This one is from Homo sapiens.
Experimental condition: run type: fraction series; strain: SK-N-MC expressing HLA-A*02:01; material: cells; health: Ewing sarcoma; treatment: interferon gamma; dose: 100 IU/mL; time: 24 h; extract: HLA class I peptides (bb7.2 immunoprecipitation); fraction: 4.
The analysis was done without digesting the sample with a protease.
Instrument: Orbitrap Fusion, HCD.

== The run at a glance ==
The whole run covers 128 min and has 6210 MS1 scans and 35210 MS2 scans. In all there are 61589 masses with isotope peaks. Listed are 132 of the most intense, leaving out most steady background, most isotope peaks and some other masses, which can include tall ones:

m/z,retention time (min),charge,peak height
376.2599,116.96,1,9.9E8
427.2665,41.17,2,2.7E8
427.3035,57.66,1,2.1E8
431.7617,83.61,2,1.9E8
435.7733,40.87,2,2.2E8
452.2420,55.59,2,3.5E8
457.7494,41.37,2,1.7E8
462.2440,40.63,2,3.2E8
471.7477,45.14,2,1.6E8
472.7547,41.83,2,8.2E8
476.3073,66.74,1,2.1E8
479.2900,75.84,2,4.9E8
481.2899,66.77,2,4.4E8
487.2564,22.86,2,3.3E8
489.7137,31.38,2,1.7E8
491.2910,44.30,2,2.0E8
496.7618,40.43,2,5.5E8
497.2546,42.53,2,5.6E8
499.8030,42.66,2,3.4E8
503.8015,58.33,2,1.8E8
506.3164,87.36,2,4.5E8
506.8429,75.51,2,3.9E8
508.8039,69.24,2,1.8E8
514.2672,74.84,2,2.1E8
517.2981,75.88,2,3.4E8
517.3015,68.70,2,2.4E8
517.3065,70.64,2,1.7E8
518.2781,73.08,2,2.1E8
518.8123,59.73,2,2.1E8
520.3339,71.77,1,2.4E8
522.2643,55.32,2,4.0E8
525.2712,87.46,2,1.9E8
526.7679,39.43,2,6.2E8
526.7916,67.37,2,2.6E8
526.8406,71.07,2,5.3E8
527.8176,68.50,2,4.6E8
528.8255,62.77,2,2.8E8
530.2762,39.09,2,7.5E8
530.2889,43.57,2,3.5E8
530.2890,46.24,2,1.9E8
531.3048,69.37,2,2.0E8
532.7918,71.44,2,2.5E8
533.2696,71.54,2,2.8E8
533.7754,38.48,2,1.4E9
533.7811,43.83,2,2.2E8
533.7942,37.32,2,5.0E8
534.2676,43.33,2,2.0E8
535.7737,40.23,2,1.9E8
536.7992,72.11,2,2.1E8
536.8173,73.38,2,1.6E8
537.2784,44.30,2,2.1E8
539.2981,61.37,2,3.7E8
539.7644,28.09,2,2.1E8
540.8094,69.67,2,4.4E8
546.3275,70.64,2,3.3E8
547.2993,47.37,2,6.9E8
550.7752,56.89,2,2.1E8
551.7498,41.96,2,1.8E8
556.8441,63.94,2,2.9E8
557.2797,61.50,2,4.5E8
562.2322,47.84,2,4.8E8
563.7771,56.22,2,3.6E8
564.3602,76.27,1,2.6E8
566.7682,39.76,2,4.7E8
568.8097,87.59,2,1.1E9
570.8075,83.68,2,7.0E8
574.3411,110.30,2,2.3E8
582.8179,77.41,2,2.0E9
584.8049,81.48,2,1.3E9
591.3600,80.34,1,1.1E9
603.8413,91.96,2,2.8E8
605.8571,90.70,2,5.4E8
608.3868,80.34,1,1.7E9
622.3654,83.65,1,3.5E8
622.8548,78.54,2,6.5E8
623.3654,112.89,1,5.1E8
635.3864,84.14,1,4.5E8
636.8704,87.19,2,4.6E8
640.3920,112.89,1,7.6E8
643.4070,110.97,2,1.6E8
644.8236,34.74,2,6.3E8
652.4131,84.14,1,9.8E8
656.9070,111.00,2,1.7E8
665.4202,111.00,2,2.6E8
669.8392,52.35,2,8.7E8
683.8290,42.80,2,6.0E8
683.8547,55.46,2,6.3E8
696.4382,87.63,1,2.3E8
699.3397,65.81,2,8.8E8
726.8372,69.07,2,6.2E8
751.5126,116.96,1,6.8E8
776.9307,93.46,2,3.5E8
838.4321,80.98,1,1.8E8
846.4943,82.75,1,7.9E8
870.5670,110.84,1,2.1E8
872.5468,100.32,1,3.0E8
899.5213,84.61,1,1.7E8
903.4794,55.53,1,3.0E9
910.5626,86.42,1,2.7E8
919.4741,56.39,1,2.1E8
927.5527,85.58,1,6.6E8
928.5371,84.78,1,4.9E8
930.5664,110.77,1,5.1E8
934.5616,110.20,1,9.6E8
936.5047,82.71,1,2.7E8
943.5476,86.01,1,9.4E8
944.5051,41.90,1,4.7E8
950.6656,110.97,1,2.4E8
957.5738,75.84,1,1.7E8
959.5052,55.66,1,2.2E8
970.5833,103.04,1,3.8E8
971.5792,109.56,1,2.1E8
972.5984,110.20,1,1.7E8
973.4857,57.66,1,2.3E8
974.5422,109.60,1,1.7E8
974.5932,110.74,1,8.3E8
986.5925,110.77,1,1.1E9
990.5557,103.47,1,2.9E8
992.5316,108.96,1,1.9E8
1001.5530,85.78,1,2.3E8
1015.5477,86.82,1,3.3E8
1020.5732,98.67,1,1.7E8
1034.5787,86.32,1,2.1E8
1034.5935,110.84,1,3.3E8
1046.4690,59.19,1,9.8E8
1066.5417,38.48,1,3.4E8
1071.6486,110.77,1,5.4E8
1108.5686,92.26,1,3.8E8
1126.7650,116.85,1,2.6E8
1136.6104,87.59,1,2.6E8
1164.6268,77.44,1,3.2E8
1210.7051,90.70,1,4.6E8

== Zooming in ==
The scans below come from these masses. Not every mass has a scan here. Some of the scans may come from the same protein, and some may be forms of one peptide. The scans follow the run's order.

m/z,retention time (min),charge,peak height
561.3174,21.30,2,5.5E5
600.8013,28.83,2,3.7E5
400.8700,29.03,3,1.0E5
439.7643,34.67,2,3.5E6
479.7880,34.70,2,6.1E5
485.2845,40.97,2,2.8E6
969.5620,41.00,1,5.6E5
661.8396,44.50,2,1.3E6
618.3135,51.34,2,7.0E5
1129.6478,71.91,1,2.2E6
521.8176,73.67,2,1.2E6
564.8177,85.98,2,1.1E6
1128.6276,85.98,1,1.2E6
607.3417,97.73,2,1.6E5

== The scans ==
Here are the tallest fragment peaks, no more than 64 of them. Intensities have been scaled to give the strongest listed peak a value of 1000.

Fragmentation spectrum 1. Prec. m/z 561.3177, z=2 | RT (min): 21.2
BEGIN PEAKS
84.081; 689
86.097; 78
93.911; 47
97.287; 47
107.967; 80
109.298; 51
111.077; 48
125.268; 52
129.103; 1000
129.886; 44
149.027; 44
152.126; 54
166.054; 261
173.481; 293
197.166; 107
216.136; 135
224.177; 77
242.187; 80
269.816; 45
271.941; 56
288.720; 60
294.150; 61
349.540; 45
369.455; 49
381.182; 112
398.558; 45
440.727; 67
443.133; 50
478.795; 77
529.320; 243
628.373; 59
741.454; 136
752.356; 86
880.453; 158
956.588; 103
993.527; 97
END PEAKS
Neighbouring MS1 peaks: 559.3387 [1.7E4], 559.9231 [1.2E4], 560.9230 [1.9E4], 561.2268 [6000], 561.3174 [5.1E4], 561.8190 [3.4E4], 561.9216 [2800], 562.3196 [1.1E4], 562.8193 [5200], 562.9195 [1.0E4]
Fragment annotation:
- 166.054: y1
- 294.150: y2
- 381.182: y3
- 752.356: y6
- 880.453: y7
- 440.727: y7²⁺
- 993.527: y8
- 242.187: b2
- 628.373: b5
- 741.454: b6
- 956.588: b8
- 478.795: b8²⁺
- 224.177: b2-H2O
- 529.320: precursor-CH4SO²⁺
- 84.081: Imm-K-NH3
- 86.097: Imm-L/I
Assignment: KLKEEISKM[Oxidation]
Confidence: very strong
Source protein: Stress-70 protein, mitochondrial (HSPA9, P38646)

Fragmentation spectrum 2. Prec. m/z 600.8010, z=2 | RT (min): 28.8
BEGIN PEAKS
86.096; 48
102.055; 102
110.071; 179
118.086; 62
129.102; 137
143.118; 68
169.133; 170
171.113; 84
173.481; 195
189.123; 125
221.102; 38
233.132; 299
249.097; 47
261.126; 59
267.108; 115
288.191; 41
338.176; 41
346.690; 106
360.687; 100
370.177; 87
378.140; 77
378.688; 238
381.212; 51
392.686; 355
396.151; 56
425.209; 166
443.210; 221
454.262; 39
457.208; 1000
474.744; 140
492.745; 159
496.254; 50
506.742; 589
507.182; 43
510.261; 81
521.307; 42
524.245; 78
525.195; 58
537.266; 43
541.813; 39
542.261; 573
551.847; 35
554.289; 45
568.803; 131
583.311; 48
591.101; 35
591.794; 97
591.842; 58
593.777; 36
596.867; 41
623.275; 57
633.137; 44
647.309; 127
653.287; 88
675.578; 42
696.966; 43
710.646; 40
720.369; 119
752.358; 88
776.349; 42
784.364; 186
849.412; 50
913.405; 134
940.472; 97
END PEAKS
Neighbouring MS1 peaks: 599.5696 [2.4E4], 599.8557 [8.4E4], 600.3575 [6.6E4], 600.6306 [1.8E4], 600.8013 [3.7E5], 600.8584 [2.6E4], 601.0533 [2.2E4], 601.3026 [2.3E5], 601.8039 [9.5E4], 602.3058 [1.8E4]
Fragment annotation:
- 118.086: y1
- 189.123: y2
- 288.191: y3
- 554.289: y5
- 940.472: y8
- 261.126: b2
- 647.309: b5
- 784.364: b6
- 392.686: b6²⁺
- 913.405: b7
- 457.208: b7²⁺
- 506.742: b8²⁺
- 542.261: b9²⁺
- 171.113: y2-H2O
- 454.262: b4-CH4SO
- 583.311: b5-CH4SO
- 720.369: b6-CH4SO
- 849.412: b7-CH4SO
- 233.132: a2
- 568.803: precursor-CH4SO²⁺
- 591.794: precursor-H2O²⁺
- 249.097: internal EH-H2O
- 267.108: internal EH
- 378.140: internal EEH-H2O
- 396.151: internal EEH
- 524.245: internal KEEH
- 525.195: internal EEHE
- 86.096: Imm-L/I
- 102.055: Imm-E
- 110.071: Imm-H
Assignment: M[Oxidation]LKEEHEVAV
Confidence: very strong
Source protein: Interferon-induced transmembrane protein 3 (IFITM3, Q01628)

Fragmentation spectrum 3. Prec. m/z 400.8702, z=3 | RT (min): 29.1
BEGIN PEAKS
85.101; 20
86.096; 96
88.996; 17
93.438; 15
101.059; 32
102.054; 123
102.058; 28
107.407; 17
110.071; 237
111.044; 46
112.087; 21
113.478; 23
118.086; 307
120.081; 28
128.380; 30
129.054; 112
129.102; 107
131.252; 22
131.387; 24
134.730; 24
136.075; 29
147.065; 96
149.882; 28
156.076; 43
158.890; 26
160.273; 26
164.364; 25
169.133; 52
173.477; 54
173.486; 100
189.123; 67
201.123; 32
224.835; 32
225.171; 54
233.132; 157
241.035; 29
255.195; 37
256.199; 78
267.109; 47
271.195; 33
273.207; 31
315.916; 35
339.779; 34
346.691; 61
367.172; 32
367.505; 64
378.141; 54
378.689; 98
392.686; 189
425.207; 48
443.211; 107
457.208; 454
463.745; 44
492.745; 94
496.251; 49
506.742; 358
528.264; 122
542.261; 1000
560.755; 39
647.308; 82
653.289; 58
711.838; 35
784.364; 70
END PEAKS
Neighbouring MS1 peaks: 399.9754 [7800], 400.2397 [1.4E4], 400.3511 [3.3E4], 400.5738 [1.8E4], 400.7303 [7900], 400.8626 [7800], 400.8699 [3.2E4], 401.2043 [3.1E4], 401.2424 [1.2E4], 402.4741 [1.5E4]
The same neutral mass as scan 2, at another charge and at about the same time. Shared peaks include scan 2's b5, b6, b6²⁺, b7²⁺, b8²⁺, b9²⁺, y1 and y2.
Fragment annotation:
- 118.086: y1
- 189.123: y2
- 647.308: b5
- 784.364: b6
- 392.686: b6²⁺
- 457.208: b7²⁺
- 506.742: b8²⁺
- 542.261: b9²⁺
- 233.132: a2
- 267.109: internal EH
- 86.096: Imm-L/I
- 102.054: Imm-E
- 110.071: Imm-H
Assignment: M[Oxidation]LKEEHEVAV
Confidence: very strong
Source protein: Interferon-induced transmembrane protein 3 (IFITM3, Q01628)

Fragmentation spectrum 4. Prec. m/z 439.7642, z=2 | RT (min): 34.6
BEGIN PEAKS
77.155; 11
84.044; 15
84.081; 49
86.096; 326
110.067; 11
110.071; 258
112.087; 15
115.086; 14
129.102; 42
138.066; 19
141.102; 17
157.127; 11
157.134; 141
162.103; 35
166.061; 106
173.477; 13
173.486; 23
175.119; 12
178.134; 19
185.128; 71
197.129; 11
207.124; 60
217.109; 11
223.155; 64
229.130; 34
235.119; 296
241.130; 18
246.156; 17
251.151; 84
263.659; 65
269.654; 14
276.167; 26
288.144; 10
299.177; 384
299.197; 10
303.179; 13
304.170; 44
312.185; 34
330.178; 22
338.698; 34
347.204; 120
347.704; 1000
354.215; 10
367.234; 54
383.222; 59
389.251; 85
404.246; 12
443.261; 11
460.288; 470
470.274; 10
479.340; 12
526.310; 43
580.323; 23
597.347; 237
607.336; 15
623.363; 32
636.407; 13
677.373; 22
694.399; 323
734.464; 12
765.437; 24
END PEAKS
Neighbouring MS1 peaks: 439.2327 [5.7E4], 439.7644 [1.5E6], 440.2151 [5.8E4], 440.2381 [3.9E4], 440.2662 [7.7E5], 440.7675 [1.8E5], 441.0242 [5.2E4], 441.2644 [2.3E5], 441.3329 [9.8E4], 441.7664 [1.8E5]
Fragment annotation:
- 246.156: y2
- 347.204: y3
- 460.288: y4
- 597.347: y5
- 299.177: y5²⁺
- 694.399: y6
- 347.704: y6²⁺
- 765.437: y7
- 383.222: y7²⁺
- 185.128: b2
- 229.130: y2-NH3
- 330.178: y3-NH3
- 443.261: y4-NH3
- 580.323: y5-NH3
- 677.373: y6-NH3
- 338.698: y6-H2O²⁺
- 157.134: a2
- 207.124: internal PH-CO
- 223.155: internal HL-CO
- 235.119: internal PH
- 251.151: internal HL
- 86.096: Imm-L/I
- 110.071: Imm-H
- 112.087: Imm-R-NH3
Assignment: LAPHLTRA
Confidence: strong
Source protein: 60 kDa heat shock protein, mitochondrial (HSPD1, P10809)

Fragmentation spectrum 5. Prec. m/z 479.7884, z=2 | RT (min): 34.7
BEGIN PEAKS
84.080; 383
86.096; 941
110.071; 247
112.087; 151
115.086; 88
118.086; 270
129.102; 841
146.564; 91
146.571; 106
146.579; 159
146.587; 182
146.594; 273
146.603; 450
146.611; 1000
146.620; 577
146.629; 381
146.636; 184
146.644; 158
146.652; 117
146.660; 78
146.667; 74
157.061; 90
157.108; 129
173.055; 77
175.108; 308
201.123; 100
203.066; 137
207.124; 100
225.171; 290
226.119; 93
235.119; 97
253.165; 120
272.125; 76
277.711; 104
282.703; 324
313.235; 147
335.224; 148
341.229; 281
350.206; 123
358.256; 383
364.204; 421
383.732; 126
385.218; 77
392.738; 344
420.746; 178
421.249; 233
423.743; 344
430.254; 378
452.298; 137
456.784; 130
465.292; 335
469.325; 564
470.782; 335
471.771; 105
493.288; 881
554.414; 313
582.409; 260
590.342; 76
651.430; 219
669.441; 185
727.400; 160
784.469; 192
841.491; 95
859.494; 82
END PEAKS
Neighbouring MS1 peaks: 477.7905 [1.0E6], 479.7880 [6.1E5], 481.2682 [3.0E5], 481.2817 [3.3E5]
Fragment annotation:
- 118.086: y1
- 175.108: y2
- 341.229: b3
- 469.325: b4
- 582.409: b5
- 669.441: b6
- 335.224: b6²⁺
- 784.469: b7
- 392.738: b7²⁺
- 841.491: b8
- 421.249: b8²⁺
- 272.125: y3-H2O
- 253.165: b2-NH3
- 452.298: b4-NH3
- 282.703: b5-H2O²⁺
- 651.430: b6-H2O
- 383.732: b7-H2O²⁺
- 313.235: a3
- 554.414: a5
- 470.782: precursor-H2O²⁺
- 84.080: Imm-K-NH3
- 86.096: Imm-L/I
- 112.087: Imm-R-NH3
Assignment: RLAKLSDGV
Confidence: very strong
Source protein: 60 kDa heat shock protein, mitochondrial (HSPD1, P10809)

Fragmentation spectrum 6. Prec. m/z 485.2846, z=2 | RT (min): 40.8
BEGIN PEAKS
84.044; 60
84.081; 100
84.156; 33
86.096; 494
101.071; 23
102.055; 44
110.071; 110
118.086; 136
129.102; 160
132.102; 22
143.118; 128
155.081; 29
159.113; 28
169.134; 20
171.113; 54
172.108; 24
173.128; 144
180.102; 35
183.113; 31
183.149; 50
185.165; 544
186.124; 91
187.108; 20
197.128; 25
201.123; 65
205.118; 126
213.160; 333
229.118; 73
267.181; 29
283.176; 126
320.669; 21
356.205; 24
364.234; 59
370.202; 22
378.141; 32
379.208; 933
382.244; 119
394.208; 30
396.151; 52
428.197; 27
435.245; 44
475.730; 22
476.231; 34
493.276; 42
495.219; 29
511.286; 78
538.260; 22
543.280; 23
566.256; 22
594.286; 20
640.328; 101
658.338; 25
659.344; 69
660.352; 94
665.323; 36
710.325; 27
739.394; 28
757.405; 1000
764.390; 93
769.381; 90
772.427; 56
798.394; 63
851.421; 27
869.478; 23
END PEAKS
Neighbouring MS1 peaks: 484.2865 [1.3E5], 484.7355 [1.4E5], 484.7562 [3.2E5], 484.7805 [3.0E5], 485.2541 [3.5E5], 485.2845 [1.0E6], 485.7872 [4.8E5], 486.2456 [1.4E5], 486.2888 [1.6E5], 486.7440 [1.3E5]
Fragment annotation:
- 118.086: y1
- 660.352: y6
- 757.405: y7
- 379.208: y7²⁺
- 213.160: b2
- 229.118: y2-H2O
- 739.394: y7-H2O
- 370.202: y7-H2O²⁺
- 185.165: a2
- 155.081: internal PG
- 186.124: internal GK
- 283.176: internal PGK
- 382.244: internal PGKV
- 511.286: internal PGKVE
- 640.328: internal PGKVEE
- 84.044: Imm-E-H2O
- 84.081: Imm-K-NH3
- 86.096: Imm-L/I
- 102.055: Imm-E
Assignment: VIPGKVEEV
Confidence: strong
Source protein: Histone-arginine methyltransferase CARM1 (CARM1, Q86X55)
Likely co-fragmented peptide: AVEEHVVSV (2+, m/z 484.76): b2 171.113, y2 205.118, b5 566.256, b6 665.323, b7 764.390, y7 798.394, b8 851.421

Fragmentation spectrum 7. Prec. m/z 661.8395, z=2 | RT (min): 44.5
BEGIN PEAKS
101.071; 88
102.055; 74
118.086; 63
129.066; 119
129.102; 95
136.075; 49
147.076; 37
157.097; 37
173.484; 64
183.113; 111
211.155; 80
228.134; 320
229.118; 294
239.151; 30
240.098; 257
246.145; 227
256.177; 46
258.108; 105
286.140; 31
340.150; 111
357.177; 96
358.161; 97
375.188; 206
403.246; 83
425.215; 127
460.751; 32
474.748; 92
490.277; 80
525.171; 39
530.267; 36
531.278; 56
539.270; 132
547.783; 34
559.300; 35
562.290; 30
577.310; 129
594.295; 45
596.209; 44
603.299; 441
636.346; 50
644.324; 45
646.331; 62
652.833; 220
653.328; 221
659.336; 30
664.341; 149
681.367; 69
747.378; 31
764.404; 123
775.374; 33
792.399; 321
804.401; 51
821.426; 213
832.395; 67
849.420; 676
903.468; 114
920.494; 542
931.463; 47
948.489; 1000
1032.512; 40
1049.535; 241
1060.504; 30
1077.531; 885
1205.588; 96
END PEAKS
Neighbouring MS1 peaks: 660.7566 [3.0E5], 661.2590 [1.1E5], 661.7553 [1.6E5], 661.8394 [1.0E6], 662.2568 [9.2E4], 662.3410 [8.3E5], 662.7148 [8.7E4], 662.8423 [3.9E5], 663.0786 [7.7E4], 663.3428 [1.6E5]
Fragment annotation:
- 118.086: y1
- 246.145: y2
- 375.188: y3
- 531.278: y5
- 659.336: y6
- 256.177: b2
- 403.246: b3
- 490.277: b4
- 577.310: b5
- 664.341: b6
- 792.399: b7
- 849.420: b8
- 425.215: b8²⁺
- 948.489: b9
- 474.748: b9²⁺
- 1077.531: b10
- 539.270: b10²⁺
- 1205.588: b11
- 603.299: b11²⁺
- 228.134: y2-H2O
- 229.118: y2-NH3
- 357.177: y3-H2O
- 358.161: y3-NH3
- 239.151: b2-NH3
- 559.300: b5-H2O
- 646.331: b6-H2O
- 775.374: b7-NH3
- 832.395: b8-NH3
- 931.463: b9-NH3
- 1060.504: b10-NH3
- 530.267: b10-H2O²⁺
- 594.295: b11-H2O²⁺
- 636.346: a6
- 764.404: a7
- 821.426: a8
- 920.494: a9
- 1049.535: a10
- 652.833: precursor-H2O²⁺
- 653.328: precursor-NH3²⁺
- 129.102: internal GV-CO
- 157.097: internal GV
- 240.098: internal EQ-H2O
- 258.108: internal EQ
- 286.140: internal GVE
- 101.071: Imm-Q
- 102.055: Imm-E
Assignment: RVFSSSQGVEQV
Confidence: very strong
Source protein: U6 snRNA-associated Sm-like protein LSm8 (LSM8, O95777)

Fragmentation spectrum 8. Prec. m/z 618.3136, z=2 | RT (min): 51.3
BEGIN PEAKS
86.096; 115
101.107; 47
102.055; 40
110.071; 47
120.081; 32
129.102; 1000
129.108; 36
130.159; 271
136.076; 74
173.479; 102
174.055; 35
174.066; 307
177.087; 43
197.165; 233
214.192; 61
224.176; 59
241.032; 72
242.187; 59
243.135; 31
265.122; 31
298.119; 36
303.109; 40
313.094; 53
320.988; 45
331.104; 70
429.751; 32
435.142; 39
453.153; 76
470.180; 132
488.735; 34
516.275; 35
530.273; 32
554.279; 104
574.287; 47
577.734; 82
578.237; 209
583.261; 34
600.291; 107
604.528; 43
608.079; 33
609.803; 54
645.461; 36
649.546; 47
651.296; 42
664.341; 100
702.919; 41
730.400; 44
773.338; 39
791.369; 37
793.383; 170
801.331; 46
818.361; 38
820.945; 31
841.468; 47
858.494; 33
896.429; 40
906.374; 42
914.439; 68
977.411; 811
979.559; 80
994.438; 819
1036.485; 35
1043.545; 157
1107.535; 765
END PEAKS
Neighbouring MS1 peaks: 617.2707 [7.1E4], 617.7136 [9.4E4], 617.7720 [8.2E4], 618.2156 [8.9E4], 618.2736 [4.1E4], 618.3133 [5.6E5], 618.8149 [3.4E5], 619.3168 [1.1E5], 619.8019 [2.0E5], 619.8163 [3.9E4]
Fragment annotation: nothing assigned
Assignment: unassigned

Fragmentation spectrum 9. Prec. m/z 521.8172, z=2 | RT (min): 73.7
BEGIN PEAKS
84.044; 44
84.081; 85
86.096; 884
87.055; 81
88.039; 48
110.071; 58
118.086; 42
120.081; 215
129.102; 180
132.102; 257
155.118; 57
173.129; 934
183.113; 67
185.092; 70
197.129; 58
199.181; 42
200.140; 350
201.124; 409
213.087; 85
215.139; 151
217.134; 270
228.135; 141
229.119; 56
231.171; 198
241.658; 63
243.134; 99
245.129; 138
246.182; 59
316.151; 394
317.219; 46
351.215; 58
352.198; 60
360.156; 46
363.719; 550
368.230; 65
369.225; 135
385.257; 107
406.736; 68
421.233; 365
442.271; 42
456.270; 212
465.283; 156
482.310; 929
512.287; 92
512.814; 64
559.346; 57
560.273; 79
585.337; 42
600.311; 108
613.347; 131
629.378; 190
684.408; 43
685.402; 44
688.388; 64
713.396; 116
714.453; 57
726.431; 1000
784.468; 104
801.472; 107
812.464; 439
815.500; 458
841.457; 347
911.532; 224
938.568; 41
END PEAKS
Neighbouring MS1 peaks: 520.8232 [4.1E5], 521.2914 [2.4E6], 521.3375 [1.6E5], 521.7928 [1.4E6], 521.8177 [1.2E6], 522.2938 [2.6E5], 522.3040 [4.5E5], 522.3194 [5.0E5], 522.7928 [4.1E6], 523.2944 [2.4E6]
Fragment annotation:
- 132.102: y1
- 231.171: y2
- 714.453: y6
- 815.500: y7
- 228.135: b2
- 600.311: b5
- 713.396: b6
- 812.464: b7
- 406.736: b7²⁺
- 911.532: b8
- 456.270: b8²⁺
- 87.055: a1
- 200.140: a2
- 685.402: a6
- 784.468: a7
- 512.814: precursor-H2O²⁺
- 86.096: Imm-L/I
- 88.039: Imm-D
Assignment: NLTDRIVVI
Confidence: very strong
Source protein: Histone-arginine methyltransferase CARM1 (CARM1, Q86X55)
Likely co-fragmented peptide: SLDPFPPRI (2+, m/z 521.29): b2 201.124, b3 316.151, y3 385.257, y4 482.310, b5 560.273, y5 629.378, y6 726.431, y7 841.457

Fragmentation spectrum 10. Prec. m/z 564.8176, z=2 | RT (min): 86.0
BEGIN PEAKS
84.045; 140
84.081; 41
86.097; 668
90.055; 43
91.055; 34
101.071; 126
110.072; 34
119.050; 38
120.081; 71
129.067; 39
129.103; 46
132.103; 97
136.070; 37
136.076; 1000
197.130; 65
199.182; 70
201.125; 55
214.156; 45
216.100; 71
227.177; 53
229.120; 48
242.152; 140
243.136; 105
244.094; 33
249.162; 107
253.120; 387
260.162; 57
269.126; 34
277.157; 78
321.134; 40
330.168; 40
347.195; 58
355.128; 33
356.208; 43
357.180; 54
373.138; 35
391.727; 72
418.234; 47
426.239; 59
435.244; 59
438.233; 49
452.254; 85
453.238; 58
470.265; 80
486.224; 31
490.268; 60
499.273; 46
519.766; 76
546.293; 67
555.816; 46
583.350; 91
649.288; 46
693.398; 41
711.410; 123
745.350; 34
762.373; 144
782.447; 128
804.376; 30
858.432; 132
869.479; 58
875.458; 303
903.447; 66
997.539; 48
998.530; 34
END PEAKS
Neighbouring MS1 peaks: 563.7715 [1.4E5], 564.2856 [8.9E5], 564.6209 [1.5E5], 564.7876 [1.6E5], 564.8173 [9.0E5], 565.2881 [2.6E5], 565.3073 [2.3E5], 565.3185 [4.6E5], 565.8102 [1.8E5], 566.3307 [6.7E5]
Fragment annotation:
- 132.103: y1
- 260.162: y2
- 347.195: y3
- 418.234: y4
- 546.293: y5
- 242.152: b2
- 470.265: b4
- 583.350: b5
- 711.410: b6
- 782.447: b7
- 869.479: b8
- 997.539: b9
- 243.136: y2-NH3
- 330.168: y3-NH3
- 452.254: b4-H2O
- 453.238: b4-NH3
- 693.398: b6-H2O
- 101.071: a1
- 214.156: a2
- 555.816: precursor-H2O²⁺
- 357.180: internal DIQ
- 84.045: Imm-Q-NH3
- 86.097: Imm-L/I
Assignment: QLLDIQASQL
Confidence: very strong
Source protein: Abl interactor 1 (ABI1, Q8IZP0)

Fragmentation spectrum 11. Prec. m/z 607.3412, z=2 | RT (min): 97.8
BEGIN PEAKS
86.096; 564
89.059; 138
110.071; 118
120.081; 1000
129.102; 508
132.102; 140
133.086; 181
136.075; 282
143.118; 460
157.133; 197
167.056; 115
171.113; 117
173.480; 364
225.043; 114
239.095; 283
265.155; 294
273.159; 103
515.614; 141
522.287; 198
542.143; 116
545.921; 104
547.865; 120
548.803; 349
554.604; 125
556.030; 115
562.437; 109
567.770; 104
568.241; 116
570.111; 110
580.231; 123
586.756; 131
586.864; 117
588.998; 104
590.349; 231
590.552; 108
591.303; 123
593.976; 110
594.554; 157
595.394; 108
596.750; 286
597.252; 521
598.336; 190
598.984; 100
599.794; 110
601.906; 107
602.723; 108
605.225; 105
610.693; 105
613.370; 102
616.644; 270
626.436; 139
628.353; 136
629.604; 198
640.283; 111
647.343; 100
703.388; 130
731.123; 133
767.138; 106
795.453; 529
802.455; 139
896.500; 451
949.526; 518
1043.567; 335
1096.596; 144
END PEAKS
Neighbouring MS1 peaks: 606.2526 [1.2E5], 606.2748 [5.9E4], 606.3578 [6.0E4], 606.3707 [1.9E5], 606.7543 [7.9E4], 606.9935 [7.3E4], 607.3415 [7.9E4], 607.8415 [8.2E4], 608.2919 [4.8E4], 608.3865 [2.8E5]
Fragment annotation:
- 265.155: y2
- 795.453: y7
- 896.500: y8
- 1043.567: y9
- 522.287: y9²⁺
- 171.113: b2
- 703.388: b7
- 802.455: b8
- 949.526: b9
- 1096.596: b10
- 548.803: b10²⁺
- 143.118: a2
- 598.336: precursor-H2O²⁺
- 86.096: Imm-L/I
- 120.081: Imm-F
Assignment: GIFTGARVFFV
Confidence: very strong
Source protein: ATP-dependent 6-phosphofructokinase, muscle type (PFKM, P08237)

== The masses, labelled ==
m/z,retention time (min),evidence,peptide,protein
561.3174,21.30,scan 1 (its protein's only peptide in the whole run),KLKEEISKM[Oxidation],HSPA9 (rests on one peptide)
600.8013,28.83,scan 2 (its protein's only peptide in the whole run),M[Oxidation]LKEEHEVAV,IFITM3 (rests on one peptide)
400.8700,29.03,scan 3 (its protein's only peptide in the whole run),M[Oxidation]LKEEHEVAV,IFITM3 (rests on one peptide)
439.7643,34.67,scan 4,LAPHLTRA,HSPD1
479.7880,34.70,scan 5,RLAKLSDGV,HSPD1
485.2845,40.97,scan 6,VIPGKVEEV,CARM1
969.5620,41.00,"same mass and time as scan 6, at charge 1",VIPGKVEEV,CARM1
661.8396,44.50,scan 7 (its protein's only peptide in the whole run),RVFSSSQGVEQV,LSM8 (rests on one peptide)
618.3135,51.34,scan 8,no label,-
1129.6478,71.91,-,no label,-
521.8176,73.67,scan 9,NLTDRIVVI,CARM1
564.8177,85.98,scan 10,QLLDIQASQL,ABI1
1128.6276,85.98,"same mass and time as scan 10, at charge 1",QLLDIQASQL,ABI1
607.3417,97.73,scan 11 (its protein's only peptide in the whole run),GIFTGARVFFV,PFKM (rests on one peptide)

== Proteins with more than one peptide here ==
- Scans 4 and 5: 2 peptides of 60 kDa heat shock protein, mitochondrial (HSPD1, P10809). These scans cover residues 18-25 and 393-401 of its 573 residues.
- Scans 6 and 9: 2 peptides of Histone-arginine methyltransferase CARM1 (CARM1, Q86X55). These scans cover residues 230-245 of its 608 residues.